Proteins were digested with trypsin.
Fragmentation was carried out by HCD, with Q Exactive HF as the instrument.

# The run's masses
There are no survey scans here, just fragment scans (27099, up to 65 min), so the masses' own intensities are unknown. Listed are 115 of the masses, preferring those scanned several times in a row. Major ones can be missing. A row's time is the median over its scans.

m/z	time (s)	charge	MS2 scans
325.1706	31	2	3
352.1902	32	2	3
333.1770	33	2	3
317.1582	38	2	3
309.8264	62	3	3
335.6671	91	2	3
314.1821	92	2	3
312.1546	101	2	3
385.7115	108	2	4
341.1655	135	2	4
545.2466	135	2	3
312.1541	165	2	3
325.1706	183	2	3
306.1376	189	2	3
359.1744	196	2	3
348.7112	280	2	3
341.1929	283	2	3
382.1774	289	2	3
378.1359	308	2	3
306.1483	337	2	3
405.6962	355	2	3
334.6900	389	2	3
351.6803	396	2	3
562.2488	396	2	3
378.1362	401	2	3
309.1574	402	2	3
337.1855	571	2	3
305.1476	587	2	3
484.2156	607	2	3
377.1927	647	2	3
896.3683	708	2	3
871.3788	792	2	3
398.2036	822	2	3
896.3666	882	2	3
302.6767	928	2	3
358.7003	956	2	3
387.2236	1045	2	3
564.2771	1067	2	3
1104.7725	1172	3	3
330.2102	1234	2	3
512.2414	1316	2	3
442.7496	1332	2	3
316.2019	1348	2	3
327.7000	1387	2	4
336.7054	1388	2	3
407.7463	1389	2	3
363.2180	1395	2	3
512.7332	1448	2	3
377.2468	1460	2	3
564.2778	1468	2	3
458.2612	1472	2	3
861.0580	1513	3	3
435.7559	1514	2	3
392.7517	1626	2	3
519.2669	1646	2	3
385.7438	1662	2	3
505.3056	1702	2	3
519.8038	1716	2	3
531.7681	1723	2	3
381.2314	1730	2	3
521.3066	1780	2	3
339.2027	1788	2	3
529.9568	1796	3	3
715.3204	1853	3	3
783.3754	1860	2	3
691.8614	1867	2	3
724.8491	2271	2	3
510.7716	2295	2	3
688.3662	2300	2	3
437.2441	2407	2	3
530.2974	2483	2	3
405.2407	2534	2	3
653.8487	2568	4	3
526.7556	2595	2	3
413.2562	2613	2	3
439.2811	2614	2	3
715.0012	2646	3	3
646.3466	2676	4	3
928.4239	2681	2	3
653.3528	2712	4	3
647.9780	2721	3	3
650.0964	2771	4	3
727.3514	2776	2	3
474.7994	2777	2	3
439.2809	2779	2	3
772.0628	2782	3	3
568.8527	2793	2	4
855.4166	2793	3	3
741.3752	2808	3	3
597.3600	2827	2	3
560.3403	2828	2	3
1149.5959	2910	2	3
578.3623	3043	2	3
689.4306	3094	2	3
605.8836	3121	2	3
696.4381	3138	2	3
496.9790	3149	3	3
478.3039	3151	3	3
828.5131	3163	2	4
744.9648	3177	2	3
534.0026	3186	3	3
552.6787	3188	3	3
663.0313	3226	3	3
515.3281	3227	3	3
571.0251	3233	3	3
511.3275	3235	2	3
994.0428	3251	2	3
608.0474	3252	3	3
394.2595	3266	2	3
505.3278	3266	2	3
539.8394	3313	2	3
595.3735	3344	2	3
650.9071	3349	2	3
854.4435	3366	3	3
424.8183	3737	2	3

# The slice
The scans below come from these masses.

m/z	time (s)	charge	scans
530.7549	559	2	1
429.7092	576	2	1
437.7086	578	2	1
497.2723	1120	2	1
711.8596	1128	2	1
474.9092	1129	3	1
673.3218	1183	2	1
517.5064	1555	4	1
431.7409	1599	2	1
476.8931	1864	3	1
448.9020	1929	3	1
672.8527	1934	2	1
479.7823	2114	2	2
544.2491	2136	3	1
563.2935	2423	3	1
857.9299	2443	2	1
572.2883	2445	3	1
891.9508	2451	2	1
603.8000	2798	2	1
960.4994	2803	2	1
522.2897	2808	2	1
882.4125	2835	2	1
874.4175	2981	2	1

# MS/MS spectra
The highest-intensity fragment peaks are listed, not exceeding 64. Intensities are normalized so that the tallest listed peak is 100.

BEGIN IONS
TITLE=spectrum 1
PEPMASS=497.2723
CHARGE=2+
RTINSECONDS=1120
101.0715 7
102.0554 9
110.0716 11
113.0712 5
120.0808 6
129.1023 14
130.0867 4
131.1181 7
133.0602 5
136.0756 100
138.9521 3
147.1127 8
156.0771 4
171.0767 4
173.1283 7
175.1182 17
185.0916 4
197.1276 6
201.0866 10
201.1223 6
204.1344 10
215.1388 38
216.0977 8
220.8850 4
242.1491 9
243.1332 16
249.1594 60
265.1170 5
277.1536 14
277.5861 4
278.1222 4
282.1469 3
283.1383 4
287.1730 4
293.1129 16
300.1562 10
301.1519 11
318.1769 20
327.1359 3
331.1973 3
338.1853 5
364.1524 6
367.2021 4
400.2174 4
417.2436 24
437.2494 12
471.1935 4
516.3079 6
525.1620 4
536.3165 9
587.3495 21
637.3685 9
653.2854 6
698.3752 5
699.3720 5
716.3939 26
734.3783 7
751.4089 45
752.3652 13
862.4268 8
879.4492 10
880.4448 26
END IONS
Call: IENTVVYR
How sure: 0.99
Marked peaks: 102.0554 is immonium E; 136.0756 is immonium Y; 175.1182 is y(1); 215.1388 is a(2); 243.1332 is b(2); 338.1853 is y(2); 367.2021 is y(6)-H2O++; 437.2494 is y(3); 536.3165 is y(4); 637.3685 is y(5); 734.3783 is y(6)-NH3; 751.4089 is y(6); 880.4448 is y(7)

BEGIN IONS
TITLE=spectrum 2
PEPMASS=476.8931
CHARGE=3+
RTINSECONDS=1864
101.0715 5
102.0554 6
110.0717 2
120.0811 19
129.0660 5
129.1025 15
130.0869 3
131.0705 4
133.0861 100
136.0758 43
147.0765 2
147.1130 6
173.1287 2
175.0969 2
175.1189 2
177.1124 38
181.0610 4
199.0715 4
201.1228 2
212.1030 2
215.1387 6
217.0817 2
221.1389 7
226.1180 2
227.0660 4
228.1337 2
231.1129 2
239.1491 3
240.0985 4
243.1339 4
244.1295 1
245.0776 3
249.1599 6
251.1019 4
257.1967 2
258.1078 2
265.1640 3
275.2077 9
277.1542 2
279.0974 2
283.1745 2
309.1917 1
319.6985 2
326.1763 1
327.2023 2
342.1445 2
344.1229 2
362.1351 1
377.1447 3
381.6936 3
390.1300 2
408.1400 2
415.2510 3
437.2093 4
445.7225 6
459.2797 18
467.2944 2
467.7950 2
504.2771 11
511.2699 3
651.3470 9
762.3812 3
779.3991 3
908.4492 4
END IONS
Call: EDYLEQFGGDKK
How sure: 0.99
Marked peaks: 101.0715 is immonium Q; 102.0554 is a(1); 120.0811 is immonium F; 129.1025 is y(1)-H2O; 130.0869 is y(1)-NH3; 136.0758 is immonium Y; 147.1130 is y(1); 217.0817 is a(2); 227.0660 is b(2)-H2O; 244.1295 is y(5)-NH3++; 245.0776 is b(2); 257.1967 is y(2)-H2O; 275.2077 is y(2); 326.1763 is y(6)++; 377.1447 is internal FGGD; 381.6936 is y(7)-NH3++; 390.1300 is b(3)-H2O; 408.1400 is b(3); 445.7225 is y(8)-H2O++; 504.2771 is y(5); 511.2699 is y(9)++; 651.3470 is y(6); 762.3812 is y(7)-NH3; 779.3991 is y(7); 908.4492 is y(8)

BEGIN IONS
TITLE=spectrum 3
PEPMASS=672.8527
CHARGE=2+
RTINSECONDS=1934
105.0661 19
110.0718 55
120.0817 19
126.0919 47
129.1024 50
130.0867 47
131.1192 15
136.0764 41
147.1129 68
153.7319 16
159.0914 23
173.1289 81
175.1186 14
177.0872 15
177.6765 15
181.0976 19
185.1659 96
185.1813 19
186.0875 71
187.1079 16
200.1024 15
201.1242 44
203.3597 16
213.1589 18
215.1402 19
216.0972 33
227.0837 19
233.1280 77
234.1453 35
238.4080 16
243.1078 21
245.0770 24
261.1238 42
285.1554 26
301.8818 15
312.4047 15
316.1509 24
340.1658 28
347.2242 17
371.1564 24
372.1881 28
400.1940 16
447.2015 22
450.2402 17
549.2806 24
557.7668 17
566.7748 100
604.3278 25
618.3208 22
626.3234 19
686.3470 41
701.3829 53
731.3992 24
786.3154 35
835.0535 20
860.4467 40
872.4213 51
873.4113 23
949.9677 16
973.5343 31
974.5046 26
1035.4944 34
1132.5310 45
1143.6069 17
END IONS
Call: VLPYWHSDISK
How sure: 0.99
Marked peaks: 110.0718 is immonium H; 129.1024 is y(1)-H2O; 130.0867 is y(1)-NH3; 136.0764 is immonium Y; 147.1129 is y(1); 159.0914 is immonium W; 185.1659 is a(2); 213.1589 is b(2); 234.1453 is y(2); 316.1509 is internal SDI; 347.2242 is y(3); 447.2015 is internal PYW; 549.2806 is y(5); 557.7668 is y(9)-H2O++; 566.7748 is y(9)++; 686.3470 is y(6); 786.3154 is internal PYWHSD; 872.4213 is y(7); 1035.4944 is y(8); 1132.5310 is y(9)

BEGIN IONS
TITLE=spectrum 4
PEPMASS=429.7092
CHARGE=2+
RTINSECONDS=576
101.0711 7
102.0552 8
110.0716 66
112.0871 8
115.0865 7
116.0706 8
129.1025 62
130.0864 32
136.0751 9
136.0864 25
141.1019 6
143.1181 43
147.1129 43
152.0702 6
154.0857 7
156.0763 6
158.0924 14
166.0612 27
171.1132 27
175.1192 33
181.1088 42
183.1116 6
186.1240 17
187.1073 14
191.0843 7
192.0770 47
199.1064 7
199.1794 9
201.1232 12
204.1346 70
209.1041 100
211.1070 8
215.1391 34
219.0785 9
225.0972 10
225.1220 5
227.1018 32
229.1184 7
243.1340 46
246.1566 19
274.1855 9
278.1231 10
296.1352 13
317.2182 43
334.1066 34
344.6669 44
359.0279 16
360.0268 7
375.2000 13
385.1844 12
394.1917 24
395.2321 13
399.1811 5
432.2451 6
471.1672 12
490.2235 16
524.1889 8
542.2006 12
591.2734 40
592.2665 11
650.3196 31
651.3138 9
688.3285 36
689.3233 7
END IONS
Call: AHSMDIGK
How sure: 0.99
Marked peaks: 110.0716 is immonium H; 129.1025 is y(1)-H2O; 130.0864 is y(1)-NH3; 147.1129 is y(1); 181.1088 is a(2); 186.1240 is y(2)-H2O; 187.1073 is y(2)-NH3; 204.1346 is y(2); 209.1041 is b(2); 278.1231 is b(3)-H2O; 296.1352 is b(3); 317.2182 is y(3); 334.1066 is internal SMD; 385.1844 is y(7)-H2O++; 394.1917 is y(7)++; 432.2451 is y(4); 471.1672 is internal HSMD; 524.1889 is b(5)-H2O; 542.2006 is b(5); 650.3196 is y(6)

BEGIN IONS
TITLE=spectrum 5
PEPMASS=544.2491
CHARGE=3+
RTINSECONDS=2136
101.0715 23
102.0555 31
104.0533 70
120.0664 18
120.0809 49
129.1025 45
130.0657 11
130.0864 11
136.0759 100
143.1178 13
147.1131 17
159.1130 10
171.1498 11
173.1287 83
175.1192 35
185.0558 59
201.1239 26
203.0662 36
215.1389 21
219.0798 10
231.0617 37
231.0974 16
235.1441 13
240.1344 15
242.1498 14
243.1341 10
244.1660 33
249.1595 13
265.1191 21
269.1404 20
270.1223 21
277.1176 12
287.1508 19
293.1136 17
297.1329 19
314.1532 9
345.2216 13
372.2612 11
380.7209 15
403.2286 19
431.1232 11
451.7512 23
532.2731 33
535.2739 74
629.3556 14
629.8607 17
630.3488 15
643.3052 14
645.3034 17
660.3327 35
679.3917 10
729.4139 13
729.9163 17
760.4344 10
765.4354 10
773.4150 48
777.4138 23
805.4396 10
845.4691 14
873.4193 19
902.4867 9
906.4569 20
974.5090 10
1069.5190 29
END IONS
Call: DDMSIYEFEEKPK
How sure: 0.99
Marked peaks: 102.0555 is immonium E; 104.0533 is immonium M; 120.0809 is immonium F; 129.1025 is y(1)-H2O; 130.0864 is y(1)-NH3; 136.0759 is immonium Y; 147.1131 is y(1); 203.0662 is a(2); 231.0617 is b(2); 242.1498 is y(4)-H2O++; 244.1660 is y(2); 372.2612 is y(3); 431.1232 is b(4)-H2O; 630.3488 is y(5); 777.4138 is y(6); 906.4569 is y(7); 1069.5190 is y(8)
Probably mixed in: QWLQEIDR [z=2] - 175.1192 is y(1); 403.2286 is y(3); 532.2731 is y(4); 660.3327 is y(5); 773.4150 is y(6)

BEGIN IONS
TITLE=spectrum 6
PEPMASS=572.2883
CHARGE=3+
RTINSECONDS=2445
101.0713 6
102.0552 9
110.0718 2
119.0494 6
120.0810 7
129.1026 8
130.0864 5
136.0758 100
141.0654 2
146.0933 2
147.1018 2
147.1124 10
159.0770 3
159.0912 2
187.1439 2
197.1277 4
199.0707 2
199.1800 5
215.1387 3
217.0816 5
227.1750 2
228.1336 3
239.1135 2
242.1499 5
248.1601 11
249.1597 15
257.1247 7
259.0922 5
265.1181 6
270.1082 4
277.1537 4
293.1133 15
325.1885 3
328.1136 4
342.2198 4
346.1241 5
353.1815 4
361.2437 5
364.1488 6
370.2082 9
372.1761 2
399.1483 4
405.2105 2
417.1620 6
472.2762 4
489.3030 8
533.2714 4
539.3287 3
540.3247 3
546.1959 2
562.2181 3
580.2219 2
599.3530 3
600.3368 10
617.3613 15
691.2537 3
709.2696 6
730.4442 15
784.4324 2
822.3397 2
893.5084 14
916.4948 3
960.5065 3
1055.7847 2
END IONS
Call: YEASEEIYIQQITK
How sure: 0.99
Marked peaks: 101.0713 is immonium Q; 102.0552 is immonium E; 129.1026 is y(1)-H2O; 130.0864 is y(1)-NH3; 136.0758 is immonium Y; 141.0654 is internal AS-H2O; 147.1124 is y(1); 159.0770 is internal AS; 187.1439 is internal IT-CO; 197.1277 is internal IT-H2O; 199.0707 is internal SE-H2O; 215.1387 is internal IT; 217.0816 is internal SE; 242.1499 is internal IQ; 248.1601 is y(2); 249.1597 is internal IY-CO; 257.1247 is internal QQ; 259.0922 is internal EE; 265.1181 is a(2); 277.1537 is internal IY; 293.1133 is b(2); 328.1136 is internal SEE-H2O; 346.1241 is internal SEE; 361.2437 is y(3); 364.1488 is b(3); 370.2082 is internal IQQ; 372.1761 is internal EEI; 405.2105 is internal YIQ; 417.1620 is internal EASE; 472.2762 is y(4)-NH3; 489.3030 is y(4); 533.2714 is internal YIQQ; 562.2181 is b(5)-H2O; 580.2219 is b(5); 599.3530 is y(5)-H2O; 600.3368 is y(5)-NH3; 617.3613 is y(5); 691.2537 is b(6)-H2O; 709.2696 is b(6); 730.4442 is y(6); 893.5084 is y(7)

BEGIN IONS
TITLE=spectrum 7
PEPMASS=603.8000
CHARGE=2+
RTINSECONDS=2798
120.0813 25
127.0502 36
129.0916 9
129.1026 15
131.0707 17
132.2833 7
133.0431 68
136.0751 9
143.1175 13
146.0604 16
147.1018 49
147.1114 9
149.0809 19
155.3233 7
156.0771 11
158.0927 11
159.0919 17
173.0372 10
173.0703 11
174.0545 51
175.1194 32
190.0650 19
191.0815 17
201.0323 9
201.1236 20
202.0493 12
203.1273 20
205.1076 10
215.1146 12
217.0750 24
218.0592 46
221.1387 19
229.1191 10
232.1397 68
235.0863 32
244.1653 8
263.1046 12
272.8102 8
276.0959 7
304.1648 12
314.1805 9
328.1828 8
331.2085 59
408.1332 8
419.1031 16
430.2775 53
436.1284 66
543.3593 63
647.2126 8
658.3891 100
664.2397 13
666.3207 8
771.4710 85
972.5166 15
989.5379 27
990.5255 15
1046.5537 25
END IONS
Call: C[Carbamidomethyl]GW[Dioxidation]LDLVVGR
How sure: 0.90
Marked peaks: 133.0431 is a(1); 158.0927 is y(1)-NH3; 159.0919 is immonium W; 175.1194 is y(1); 190.0650 is a(2); 201.1236 is internal LD-CO; 215.1146 is y(2)-NH3; 218.0592 is b(2); 229.1191 is internal LD; 232.1397 is y(2); 276.0959 is internal GW[Dioxidation]; 314.1805 is y(3)-NH3; 331.2085 is y(3); 408.1332 is a(3); 430.2775 is y(4); 436.1284 is b(3); 543.3593 is y(5); 658.3891 is y(6); 664.2397 is b(5); 771.4710 is y(7); 972.5166 is y(8)-NH3; 989.5379 is y(8); 1046.5537 is y(9)

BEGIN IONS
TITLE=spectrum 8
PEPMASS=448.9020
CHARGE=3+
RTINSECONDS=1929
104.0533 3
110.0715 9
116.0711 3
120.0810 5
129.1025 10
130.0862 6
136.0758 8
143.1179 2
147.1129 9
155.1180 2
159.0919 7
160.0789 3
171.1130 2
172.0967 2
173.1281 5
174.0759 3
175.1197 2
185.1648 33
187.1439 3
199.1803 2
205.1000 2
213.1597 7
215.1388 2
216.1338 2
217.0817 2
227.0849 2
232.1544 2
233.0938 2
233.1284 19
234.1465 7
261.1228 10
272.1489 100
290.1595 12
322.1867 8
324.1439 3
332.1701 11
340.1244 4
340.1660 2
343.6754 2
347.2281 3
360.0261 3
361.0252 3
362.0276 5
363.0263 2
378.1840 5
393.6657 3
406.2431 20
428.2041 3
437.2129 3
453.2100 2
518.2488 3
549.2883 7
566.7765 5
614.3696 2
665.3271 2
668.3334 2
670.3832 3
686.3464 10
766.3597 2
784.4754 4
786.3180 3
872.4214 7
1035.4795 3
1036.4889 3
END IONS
Same neutral mass as scan 3, in a different charge state and at about the same time. The peaks in common include that scan's y(1), y(2), y(3), y(5), y(6), y(7), y(8) and y(9)++.
Call: VLPYWHSDISK
How sure: 0.99
Marked peaks: 110.0715 is immonium H; 129.1025 is y(1)-H2O; 130.0862 is y(1)-NH3; 136.0758 is immonium Y; 147.1129 is y(1); 159.0919 is immonium W; 185.1648 is a(2); 213.1597 is b(2); 216.1338 is y(2)-H2O; 234.1465 is y(2); 340.1244 is internal HSD; 343.6754 is y(6)++; 347.2281 is y(3); 378.1840 is y(9)+++; 428.2041 is y(7)-NH3++; 453.2100 is internal HSDI; 518.2488 is y(8)++; 549.2883 is y(5); 566.7765 is y(9)++; 668.3334 is y(6)-H2O; 686.3464 is y(6); 786.3180 is internal PYWHSD; 872.4214 is y(7); 1035.4795 is y(8); 1036.4889 is y(8) 13C

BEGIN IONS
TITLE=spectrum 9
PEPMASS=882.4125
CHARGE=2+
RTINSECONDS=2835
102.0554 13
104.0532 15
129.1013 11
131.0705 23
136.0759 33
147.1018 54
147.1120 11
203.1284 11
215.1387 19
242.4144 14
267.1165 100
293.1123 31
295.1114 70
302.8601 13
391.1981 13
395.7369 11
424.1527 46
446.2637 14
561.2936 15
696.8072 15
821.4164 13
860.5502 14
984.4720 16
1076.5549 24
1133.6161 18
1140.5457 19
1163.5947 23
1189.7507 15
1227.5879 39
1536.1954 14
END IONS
Call: MYEISGVYM[Oxidation]LDEGLK
How sure: 0.99
Marked peaks: 102.0554 is immonium E; 104.0532 is immonium M; 129.1013 is y(1)-H2O; 136.0759 is immonium Y; 147.1120 is y(1); 267.1165 is a(2); 293.1123 is internal YE; 295.1114 is b(2); 424.1527 is b(3); 446.2637 is y(4); 561.2936 is y(5); 821.4164 is y(7); 984.4720 is y(8); 1140.5457 is y(10); 1163.5947 is y(11)-CH4SO; 1227.5879 is y(11)

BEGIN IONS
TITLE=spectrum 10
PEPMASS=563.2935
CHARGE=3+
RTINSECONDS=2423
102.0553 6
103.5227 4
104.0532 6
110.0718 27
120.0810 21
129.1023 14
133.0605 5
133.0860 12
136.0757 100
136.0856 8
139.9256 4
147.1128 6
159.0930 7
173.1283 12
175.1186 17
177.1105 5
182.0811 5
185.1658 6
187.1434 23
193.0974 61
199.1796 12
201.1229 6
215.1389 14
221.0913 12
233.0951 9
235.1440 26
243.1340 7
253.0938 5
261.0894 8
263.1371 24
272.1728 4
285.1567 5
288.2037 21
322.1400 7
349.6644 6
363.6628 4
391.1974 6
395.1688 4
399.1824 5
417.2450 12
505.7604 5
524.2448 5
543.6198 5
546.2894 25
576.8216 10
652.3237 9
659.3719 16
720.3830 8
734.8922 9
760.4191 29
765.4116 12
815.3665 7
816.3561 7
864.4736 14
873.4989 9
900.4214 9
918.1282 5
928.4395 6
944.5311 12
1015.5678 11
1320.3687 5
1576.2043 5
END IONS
Call: GYTVDHAAITLEELR
How sure: 0.99
Marked peaks: 102.0553 is immonium E; 110.0718 is immonium H; 136.0757 is immonium Y; 173.1283 is internal TV-CO; 175.1186 is y(1); 187.1434 is internal IT-CO; 193.0974 is a(2); 201.1229 is internal TV; 215.1389 is internal IT; 221.0913 is b(2); 243.1340 is internal LE; 253.0938 is internal DH; 288.2037 is y(2); 322.1400 is b(3); 363.6628 is b(7)-H2O++; 395.1688 is internal DHAA; 399.1824 is b(8)-H2O++; 417.2450 is y(3); 546.2894 is y(4); 576.8216 is y(10)++; 659.3719 is y(5); 760.4191 is y(6); 815.3665 is b(8); 873.4989 is y(7); 928.4395 is b(9); 944.5311 is y(8); 1015.5678 is y(9)

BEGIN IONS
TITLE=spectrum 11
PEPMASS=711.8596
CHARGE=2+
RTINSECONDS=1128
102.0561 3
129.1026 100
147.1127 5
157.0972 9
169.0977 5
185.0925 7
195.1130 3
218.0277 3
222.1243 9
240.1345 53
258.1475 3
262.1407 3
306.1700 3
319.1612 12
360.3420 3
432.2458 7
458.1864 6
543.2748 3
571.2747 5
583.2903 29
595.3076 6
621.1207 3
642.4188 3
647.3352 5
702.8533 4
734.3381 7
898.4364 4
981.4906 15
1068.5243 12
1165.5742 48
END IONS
Call: EKPSSGEIYIGDK
How sure: 0.99
Marked peaks: 102.0561 is a(1); 129.1026 is y(1)-H2O; 147.1127 is y(1); 157.0972 is internal PS-CO; 185.0925 is internal PS; 240.1345 is b(2)-H2O; 258.1475 is b(2); 262.1407 is y(2); 319.1612 is y(3); 432.2458 is y(4); 458.1864 is internal PSSGE; 571.2747 is internal PSSGEI; 583.2903 is y(11)++; 595.3076 is y(5); 647.3352 is y(12)++; 702.8533 is parent-H2O++; 981.4906 is y(9); 1068.5243 is y(10); 1165.5742 is y(11)

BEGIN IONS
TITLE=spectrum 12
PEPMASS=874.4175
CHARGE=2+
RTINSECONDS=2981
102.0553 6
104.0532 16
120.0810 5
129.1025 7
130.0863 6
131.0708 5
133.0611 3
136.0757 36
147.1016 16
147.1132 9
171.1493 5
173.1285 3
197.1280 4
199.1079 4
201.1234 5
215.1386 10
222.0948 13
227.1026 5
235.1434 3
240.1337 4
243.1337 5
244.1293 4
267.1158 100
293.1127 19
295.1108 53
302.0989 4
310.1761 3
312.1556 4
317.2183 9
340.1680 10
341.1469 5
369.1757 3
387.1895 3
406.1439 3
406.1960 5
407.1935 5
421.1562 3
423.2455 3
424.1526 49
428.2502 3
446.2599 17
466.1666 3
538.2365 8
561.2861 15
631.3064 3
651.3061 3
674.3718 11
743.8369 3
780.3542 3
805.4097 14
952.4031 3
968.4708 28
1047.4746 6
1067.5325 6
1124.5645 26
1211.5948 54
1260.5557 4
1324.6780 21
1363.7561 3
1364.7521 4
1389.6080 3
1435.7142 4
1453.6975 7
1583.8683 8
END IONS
Relative to scan 9, the neutral mass is about 15.99 Da lighter. Recurring here: scan 9's b(2), b(3), y(1), y(4) and y(5). Moved by the same mass: scan 9's y(7) to 805.4097, y(8) to 968.4708, y(10) to 1124.5645, y(11) to 1211.5948.
Call: MYEISGVYMLDEGLK
How sure: 0.99
Marked peaks: 102.0553 is immonium E; 104.0532 is immonium M; 129.1025 is y(1)-H2O; 130.0863 is y(1)-NH3; 136.0757 is immonium Y; 147.1132 is y(1); 173.1285 is internal IS-CO; 201.1234 is internal IS; 215.1386 is internal EI-CO; 243.1337 is internal EI; 244.1293 is internal SGV; 267.1158 is a(2); 293.1127 is internal YE; 295.1108 is b(2); 302.0989 is internal DEG; 317.2183 is y(3); 387.1895 is internal EISG; 406.1439 is b(3)-H2O; 406.1960 is internal YEI; 407.1935 is internal SGVY; 424.1526 is b(3); 428.2502 is y(4)-H2O; 446.2599 is y(4); 561.2861 is y(5); 674.3718 is y(6); 780.3542 is b(7); 805.4097 is y(7); 968.4708 is y(8); 1067.5325 is y(9); 1124.5645 is y(10); 1211.5948 is y(11); 1324.6780 is y(12); 1435.7142 is y(13)-H2O

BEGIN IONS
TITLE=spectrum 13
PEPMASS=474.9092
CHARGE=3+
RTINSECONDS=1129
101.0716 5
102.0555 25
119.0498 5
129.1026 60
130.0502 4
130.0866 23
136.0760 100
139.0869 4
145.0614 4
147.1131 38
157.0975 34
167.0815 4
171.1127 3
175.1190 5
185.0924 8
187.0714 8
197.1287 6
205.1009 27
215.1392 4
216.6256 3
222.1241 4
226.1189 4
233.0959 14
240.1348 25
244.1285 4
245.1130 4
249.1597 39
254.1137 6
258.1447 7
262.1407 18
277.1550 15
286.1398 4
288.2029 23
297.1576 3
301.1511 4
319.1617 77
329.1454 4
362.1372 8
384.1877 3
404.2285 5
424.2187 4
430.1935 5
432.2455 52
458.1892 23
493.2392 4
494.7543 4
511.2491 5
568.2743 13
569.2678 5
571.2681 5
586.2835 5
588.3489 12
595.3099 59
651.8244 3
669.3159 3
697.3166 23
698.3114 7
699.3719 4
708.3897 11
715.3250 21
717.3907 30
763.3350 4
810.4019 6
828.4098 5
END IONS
The same neutral mass as scan 11, in a different charge state and at about the same time. The peaks in common include that scan's b(2), y(1), y(2), y(3), y(4) and y(5).
Call: EKPSSGEIYIGDK
How sure: 0.99
Marked peaks: 102.0555 is a(1); 129.1026 is y(1)-H2O; 130.0866 is y(1)-NH3; 136.0760 is immonium Y; 145.0614 is internal SG; 147.1131 is y(1); 157.0975 is internal PS-CO; 167.0815 is internal PS-H2O; 171.1127 is internal IG; 185.0924 is internal PS; 187.0714 is internal GE; 216.6256 is y(4)++; 240.1348 is b(2)-H2O; 244.1285 is y(2)-H2O; 245.1130 is y(2)-NH3; 249.1597 is internal IY-CO; 258.1447 is b(2); 262.1407 is y(2); 277.1550 is internal IY; 286.1398 is internal IGD; 301.1511 is y(3)-H2O; 319.1617 is y(3); 329.1454 is internal PSSG; 424.2187 is b(4)-H2O; 432.2455 is y(4); 458.1892 is internal PSSGE; 511.2491 is b(5)-H2O; 568.2743 is b(6)-H2O; 586.2835 is b(6); 595.3099 is y(5); 697.3166 is b(7)-H2O; 708.3897 is y(6); 715.3250 is b(7); 810.4019 is b(8)-H2O; 828.4098 is b(8)

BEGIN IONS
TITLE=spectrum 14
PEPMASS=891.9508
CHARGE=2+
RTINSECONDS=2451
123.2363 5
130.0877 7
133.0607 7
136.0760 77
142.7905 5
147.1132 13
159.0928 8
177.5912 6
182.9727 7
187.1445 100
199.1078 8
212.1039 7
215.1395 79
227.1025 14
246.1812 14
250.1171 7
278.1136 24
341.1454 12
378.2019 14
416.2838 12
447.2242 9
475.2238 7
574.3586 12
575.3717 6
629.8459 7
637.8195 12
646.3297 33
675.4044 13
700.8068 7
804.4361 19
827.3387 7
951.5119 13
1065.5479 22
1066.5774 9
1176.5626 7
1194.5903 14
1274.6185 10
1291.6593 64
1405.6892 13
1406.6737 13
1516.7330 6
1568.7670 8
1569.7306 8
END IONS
Call: TLYNPENFETGTGIVK
How sure: 0.99
Marked peaks: 130.0877 is y(1)-NH3; 136.0760 is immonium Y; 147.1132 is y(1); 187.1445 is a(2); 199.1078 is internal PE-CO; 212.1039 is internal NP; 215.1395 is b(2); 227.1025 is internal PE; 246.1812 is y(2); 250.1171 is internal YN-CO; 278.1136 is internal YN; 341.1454 is internal NPE; 378.2019 is b(3); 416.2838 is y(4); 475.2238 is b(4)-NH3; 574.3586 is y(6); 637.8195 is y(12)-NH3++; 646.3297 is y(12)++; 675.4044 is y(7); 804.4361 is y(8); 951.5119 is y(9); 1065.5479 is y(10); 1194.5903 is y(11); 1274.6185 is y(12)-NH3; 1291.6593 is y(12); 1405.6892 is y(13); 1568.7670 is y(14)

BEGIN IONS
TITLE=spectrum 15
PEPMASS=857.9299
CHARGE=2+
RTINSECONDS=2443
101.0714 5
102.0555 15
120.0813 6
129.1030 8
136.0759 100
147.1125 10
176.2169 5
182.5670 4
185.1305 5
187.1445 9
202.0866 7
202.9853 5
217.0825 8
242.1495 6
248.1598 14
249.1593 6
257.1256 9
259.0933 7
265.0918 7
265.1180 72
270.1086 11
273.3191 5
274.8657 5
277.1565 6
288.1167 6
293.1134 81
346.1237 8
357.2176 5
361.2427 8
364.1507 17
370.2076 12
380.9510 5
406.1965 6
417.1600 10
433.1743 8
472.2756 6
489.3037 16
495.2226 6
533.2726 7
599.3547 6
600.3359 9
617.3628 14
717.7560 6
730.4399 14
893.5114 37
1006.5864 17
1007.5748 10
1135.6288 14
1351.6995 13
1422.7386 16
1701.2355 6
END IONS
The same neutral mass as scan 6, in a different charge state and at about the same time. The peaks in common include that scan's b(3), y(1), y(2), y(3), y(4), y(5), y(6) and y(7).
Call: YEASEEIYIQQITK
How sure: 0.99
Marked peaks: 101.0714 is immonium Q; 102.0555 is immonium E; 129.1030 is y(1)-H2O; 136.0759 is immonium Y; 147.1125 is y(1); 217.0825 is internal SE; 242.1495 is internal IQ; 248.1598 is y(2); 249.1593 is internal IY-CO; 257.1256 is internal QQ; 259.0933 is internal EE; 265.1180 is a(2); 270.1086 is internal EAS-H2O; 277.1565 is internal IY; 288.1167 is internal EAS; 293.1134 is b(2); 346.1237 is internal SEE; 361.2427 is y(3); 364.1507 is b(3); 370.2076 is internal IQQ; 406.1965 is internal EIY; 417.1600 is internal EASE; 433.1743 is b(4)-H2O; 472.2756 is y(4)-NH3; 489.3037 is y(4); 533.2726 is internal YIQQ; 599.3547 is y(5)-H2O; 600.3359 is y(5)-NH3; 617.3628 is y(5); 730.4399 is y(6); 893.5114 is y(7); 1006.5864 is y(8); 1135.6288 is y(9); 1351.6995 is y(11); 1422.7386 is y(12)

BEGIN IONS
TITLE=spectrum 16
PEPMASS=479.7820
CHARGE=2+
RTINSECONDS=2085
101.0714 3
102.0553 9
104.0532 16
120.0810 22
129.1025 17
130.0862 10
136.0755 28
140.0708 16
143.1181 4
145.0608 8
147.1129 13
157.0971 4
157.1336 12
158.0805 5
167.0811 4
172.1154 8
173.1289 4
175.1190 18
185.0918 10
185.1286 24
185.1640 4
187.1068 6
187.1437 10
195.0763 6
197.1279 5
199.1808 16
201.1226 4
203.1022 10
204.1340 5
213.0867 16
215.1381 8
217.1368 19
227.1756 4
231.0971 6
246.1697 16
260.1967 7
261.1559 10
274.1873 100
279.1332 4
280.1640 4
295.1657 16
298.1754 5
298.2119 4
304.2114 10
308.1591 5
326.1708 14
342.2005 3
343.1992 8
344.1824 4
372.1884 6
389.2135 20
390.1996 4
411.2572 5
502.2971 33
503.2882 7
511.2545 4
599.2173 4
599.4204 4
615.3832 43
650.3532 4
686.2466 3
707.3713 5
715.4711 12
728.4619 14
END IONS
Call: ETIILDVR
How sure: 0.99
Marked peaks: 102.0553 is a(1); 175.1190 is y(1); 203.1022 is a(2); 213.0867 is b(2)-H2O; 231.0971 is b(2); 274.1873 is y(2); 326.1708 is b(3)-H2O; 342.2005 is internal ILD; 344.1824 is b(3); 372.1884 is y(3)-NH3; 389.2135 is y(3); 502.2971 is y(4); 615.3832 is y(5); 728.4619 is y(6)

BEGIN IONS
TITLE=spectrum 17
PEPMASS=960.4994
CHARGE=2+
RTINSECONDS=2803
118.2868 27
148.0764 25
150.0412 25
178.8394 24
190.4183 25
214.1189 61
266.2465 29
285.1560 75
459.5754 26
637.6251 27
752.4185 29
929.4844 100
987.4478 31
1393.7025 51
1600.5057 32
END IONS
Call: VNALEYSTIPNLEETVK
How sure: 0.90
Marked peaks: 214.1189 is b(2); 285.1560 is b(3); 929.4844 is y(8); 1393.7025 is y(12)

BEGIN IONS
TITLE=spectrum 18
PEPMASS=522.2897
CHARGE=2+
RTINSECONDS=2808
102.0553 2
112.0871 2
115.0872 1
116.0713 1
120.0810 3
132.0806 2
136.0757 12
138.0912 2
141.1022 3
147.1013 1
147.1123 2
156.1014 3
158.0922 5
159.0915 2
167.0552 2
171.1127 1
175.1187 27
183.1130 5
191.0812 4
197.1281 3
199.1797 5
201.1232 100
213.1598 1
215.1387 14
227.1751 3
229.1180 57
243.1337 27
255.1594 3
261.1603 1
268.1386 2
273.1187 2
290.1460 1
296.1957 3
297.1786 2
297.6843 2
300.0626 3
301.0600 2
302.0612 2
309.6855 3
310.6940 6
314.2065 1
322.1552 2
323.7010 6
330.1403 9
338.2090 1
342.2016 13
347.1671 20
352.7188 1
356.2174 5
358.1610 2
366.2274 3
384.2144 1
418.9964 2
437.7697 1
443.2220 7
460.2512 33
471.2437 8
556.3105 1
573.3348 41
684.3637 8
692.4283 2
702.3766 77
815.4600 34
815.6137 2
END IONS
Call: DLIEIIGDR
How sure: 0.99
Marked peaks: 102.0553 is immonium E; 112.0871 is immonium R-NH3; 158.0922 is y(1)-NH3; 171.1127 is internal IG; 175.1187 is y(1); 199.1797 is internal LI-CO; 201.1232 is a(2); 215.1387 is internal IE-CO; 227.1751 is internal LI; 229.1180 is b(2); 243.1337 is internal IE; 273.1187 is y(2)-NH3; 290.1460 is y(2); 314.2065 is a(3); 330.1403 is y(3)-NH3; 338.2090 is internal LIE-H2O; 342.2016 is b(3); 347.1671 is y(3); 356.2174 is internal LIE; 443.2220 is y(4)-NH3; 460.2512 is y(4); 471.2437 is b(4); 556.3105 is y(5)-NH3; 573.3348 is y(5); 684.3637 is y(6)-H2O; 702.3766 is y(6); 815.4600 is y(7)

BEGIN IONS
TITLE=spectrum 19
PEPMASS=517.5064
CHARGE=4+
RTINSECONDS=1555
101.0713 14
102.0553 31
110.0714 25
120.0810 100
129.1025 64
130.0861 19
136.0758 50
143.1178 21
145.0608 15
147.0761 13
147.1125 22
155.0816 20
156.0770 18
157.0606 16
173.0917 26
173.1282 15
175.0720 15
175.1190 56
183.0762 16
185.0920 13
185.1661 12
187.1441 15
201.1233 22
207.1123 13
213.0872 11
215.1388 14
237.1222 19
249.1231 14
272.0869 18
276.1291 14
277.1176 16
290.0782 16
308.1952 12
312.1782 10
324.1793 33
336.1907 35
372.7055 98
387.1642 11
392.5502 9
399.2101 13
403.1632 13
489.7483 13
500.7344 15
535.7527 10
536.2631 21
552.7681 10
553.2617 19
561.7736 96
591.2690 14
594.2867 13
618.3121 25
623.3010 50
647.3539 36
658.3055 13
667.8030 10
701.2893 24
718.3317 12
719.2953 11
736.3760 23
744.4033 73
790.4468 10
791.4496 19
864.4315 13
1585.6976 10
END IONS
Call: C[Carbamidomethyl]EITGTGLISGNQISHSHR
How sure: 0.99
Marked peaks: 101.0713 is immonium Q; 102.0553 is immonium E; 110.0714 is immonium H; 175.1190 is y(1); 290.0782 is b(2); 312.1782 is y(2); 387.1642 is internal SGNQ; 399.2101 is y(3); 403.1632 is b(3); 489.7483 is y(8)++; 536.2631 is y(4); 552.7681 is y(10)-H2O++; 553.2617 is y(10)-NH3++; 561.7736 is y(10)++; 618.3121 is y(11)++; 623.3010 is y(5); 701.2893 is b(7)-H2O; 719.2953 is b(7); 736.3760 is y(6); 864.4315 is y(7)

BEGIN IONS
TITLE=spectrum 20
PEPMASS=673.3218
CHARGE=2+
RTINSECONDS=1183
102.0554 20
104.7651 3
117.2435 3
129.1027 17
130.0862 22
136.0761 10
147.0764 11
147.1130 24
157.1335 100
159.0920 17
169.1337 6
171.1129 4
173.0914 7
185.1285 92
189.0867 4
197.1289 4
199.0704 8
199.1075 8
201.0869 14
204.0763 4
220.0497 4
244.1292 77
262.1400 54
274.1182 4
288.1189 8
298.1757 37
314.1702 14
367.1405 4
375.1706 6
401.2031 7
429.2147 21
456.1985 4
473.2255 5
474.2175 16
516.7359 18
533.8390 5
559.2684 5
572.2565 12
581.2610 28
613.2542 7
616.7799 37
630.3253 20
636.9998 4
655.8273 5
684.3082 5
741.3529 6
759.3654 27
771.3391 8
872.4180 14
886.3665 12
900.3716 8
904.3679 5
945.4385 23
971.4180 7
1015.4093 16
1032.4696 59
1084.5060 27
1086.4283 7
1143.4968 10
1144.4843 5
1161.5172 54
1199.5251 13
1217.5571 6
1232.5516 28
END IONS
Call: LAESWERPDDK
How sure: 0.99
Marked peaks: 102.0554 is immonium E; 129.1027 is y(1)-H2O; 130.0862 is y(1)-NH3; 147.1130 is y(1); 157.1335 is a(2); 159.0920 is immonium W; 173.0914 is internal AE-CO; 185.1285 is b(2); 201.0869 is internal AE; 244.1292 is y(2)-H2O; 262.1400 is y(2); 274.1182 is internal SW; 288.1189 is internal AES; 314.1702 is b(3); 401.2031 is b(4); 473.2255 is y(7)++; 474.2175 is y(4); 516.7359 is y(8)++; 572.2565 is y(9)-H2O++; 581.2610 is y(9)++; 616.7799 is y(10)++; 630.3253 is y(5); 741.3529 is y(6)-H2O; 759.3654 is y(6); 872.4180 is b(7); 945.4385 is y(7); 1032.4696 is y(8); 1084.5060 is b(9); 1143.4968 is y(9)-H2O; 1144.4843 is y(9)-NH3; 1161.5172 is y(9); 1199.5251 is b(10); 1232.5516 is y(10)

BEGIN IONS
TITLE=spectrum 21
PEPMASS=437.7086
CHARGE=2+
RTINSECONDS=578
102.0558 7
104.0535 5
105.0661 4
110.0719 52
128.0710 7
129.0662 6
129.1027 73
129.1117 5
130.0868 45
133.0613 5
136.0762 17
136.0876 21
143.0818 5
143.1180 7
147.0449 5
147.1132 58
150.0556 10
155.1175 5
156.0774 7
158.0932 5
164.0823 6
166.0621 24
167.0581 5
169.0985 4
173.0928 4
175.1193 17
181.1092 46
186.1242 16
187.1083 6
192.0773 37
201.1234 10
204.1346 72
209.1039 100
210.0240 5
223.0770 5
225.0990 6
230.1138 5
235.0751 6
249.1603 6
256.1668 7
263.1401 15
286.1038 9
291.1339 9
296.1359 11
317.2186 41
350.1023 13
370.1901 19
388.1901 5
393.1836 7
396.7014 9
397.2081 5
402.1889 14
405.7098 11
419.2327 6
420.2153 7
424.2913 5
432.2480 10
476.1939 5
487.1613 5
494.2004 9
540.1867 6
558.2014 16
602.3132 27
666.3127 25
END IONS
Relative to scan 4, the neutral mass is about 16.00 Da heavier. Shared peaks include that scan's b(2), b(3), y(1), y(2), y(3) and y(4). Moved by the same mass, divided by the ion's charge: that scan's b(5) to 558.2014, y(6) to 666.3127, y(7)++ to 402.1889.
Call: AHSM[Oxidation]DIGK
How sure: 0.99
Marked peaks: 104.0535 is immonium M; 110.0719 is immonium H; 129.1027 is y(1)-H2O; 130.0868 is y(1)-NH3; 147.1132 is y(1); 181.1092 is a(2); 186.1242 is y(2)-H2O; 187.1083 is y(2)-NH3; 204.1346 is y(2); 209.1039 is b(2); 225.0990 is internal HS; 235.0751 is internal SM[Oxidation]; 296.1359 is b(3); 317.2186 is y(3); 350.1023 is internal SM[Oxidation]D; 370.1901 is y(7)-CH4SO++; 393.1836 is y(7)-H2O++; 402.1889 is y(7)++; 405.7098 is parent-CH4SO++; 432.2480 is y(4); 487.1613 is internal HSM[Oxidation]D; 494.2004 is b(5)-CH4SO; 540.1867 is b(5)-H2O; 558.2014 is b(5); 602.3132 is y(6)-CH4SO; 666.3127 is y(6)

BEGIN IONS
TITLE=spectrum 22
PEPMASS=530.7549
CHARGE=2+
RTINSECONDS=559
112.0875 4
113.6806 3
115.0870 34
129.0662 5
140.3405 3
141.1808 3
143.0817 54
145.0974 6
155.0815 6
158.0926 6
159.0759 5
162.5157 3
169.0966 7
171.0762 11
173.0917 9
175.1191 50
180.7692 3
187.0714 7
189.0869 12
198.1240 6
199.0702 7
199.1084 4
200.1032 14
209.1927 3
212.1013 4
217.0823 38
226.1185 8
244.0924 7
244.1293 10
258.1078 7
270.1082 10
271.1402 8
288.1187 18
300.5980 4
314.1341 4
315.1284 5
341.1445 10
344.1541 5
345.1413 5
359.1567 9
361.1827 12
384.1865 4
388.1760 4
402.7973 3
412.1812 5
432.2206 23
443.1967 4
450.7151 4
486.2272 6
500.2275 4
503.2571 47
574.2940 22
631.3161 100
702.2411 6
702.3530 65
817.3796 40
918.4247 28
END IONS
Call: AATDAGAAAADR
How sure: 0.99
Marked peaks: 112.0875 is immonium R-NH3; 115.0870 is a(2); 129.0662 is internal AG; 143.0817 is b(2); 145.0974 is internal AT-CO; 155.0815 is internal AT-H2O; 158.0926 is y(1)-NH3; 159.0759 is internal DA-CO; 173.0917 is internal AT; 175.1191 is y(1); 187.0714 is internal DA; 189.0869 is internal TD-CO; 199.0702 is internal TD-H2O; 200.1032 is internal AGA; 217.0823 is internal TD; 226.1185 is b(3)-H2O; 244.0924 is internal DAG; 244.1293 is b(3); 258.1078 is internal AAD; 270.1082 is internal ATD-H2O; 271.1402 is internal AGAA; 288.1187 is internal ATD; 315.1284 is internal DAGA; 341.1445 is b(4)-H2O; 344.1541 is y(3)-NH3; 345.1413 is internal TDAG; 359.1567 is b(4); 361.1827 is y(3); 412.1812 is b(5)-H2O; 432.2206 is y(4); 450.7151 is y(10)-H2O++; 486.2272 is y(5)-NH3; 503.2571 is y(5); 574.2940 is y(6); 631.3161 is y(7); 702.3530 is y(8); 817.3796 is y(9); 918.4247 is y(10)

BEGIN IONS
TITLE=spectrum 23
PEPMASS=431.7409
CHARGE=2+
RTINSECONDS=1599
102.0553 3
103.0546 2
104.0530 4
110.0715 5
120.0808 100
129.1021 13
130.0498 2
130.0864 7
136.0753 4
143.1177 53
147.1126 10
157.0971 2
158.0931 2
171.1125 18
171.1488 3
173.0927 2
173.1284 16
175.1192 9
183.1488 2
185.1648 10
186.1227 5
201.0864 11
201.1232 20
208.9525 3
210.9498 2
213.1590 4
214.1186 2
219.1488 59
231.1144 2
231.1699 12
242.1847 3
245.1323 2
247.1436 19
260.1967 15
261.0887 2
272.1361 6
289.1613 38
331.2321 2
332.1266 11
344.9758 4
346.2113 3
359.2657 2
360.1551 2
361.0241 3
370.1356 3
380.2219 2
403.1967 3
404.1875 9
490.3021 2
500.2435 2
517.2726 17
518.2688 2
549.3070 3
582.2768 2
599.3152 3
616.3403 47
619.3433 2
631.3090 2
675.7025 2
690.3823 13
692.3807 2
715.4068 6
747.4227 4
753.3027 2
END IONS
Call: FVVLDNR
How sure: 0.99
Marked peaks: 120.0808 is immonium F; 158.0931 is y(1)-NH3; 175.1192 is y(1); 185.1648 is internal VL-CO; 213.1590 is internal VL; 219.1488 is a(2); 247.1436 is b(2); 272.1361 is y(2)-NH3; 289.1613 is y(2); 346.2113 is b(3); 404.1875 is y(3); 500.2435 is y(4)-NH3; 517.2726 is y(4); 599.3152 is y(5)-NH3; 616.3403 is y(5); 715.4068 is y(6)

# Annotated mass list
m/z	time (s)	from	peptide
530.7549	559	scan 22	AATDAGAAAADR
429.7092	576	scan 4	AHSMDIGK
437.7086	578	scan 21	AHSM[Oxidation]DIGK
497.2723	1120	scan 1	IENTVVYR
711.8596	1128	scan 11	EKPSSGEIYIGDK
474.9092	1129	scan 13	EKPSSGEIYIGDK
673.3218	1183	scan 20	LAESWERPDDK
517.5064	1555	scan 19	C[Carbamidomethyl]EITGTGLISGNQISHSHR
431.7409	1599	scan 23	FVVLDNR
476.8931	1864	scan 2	EDYLEQFGGDKK
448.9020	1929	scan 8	VLPYWHSDISK
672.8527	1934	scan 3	VLPYWHSDISK
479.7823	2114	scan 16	ETIILDVR
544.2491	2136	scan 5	DDMSIYEFEEKPK
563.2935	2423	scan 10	GYTVDHAAITLEELR
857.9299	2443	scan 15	YEASEEIYIQQITK
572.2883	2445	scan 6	YEASEEIYIQQITK
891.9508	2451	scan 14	TLYNPENFETGTGIVK
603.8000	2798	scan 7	C[Carbamidomethyl]GW[Dioxidation]LDLVVGR
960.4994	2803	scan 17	VNALEYSTIPNLEETVK
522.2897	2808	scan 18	DLIEIIGDR
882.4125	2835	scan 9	MYEISGVYM[Oxidation]LDEGLK
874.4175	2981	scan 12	MYEISGVYMLDEGLK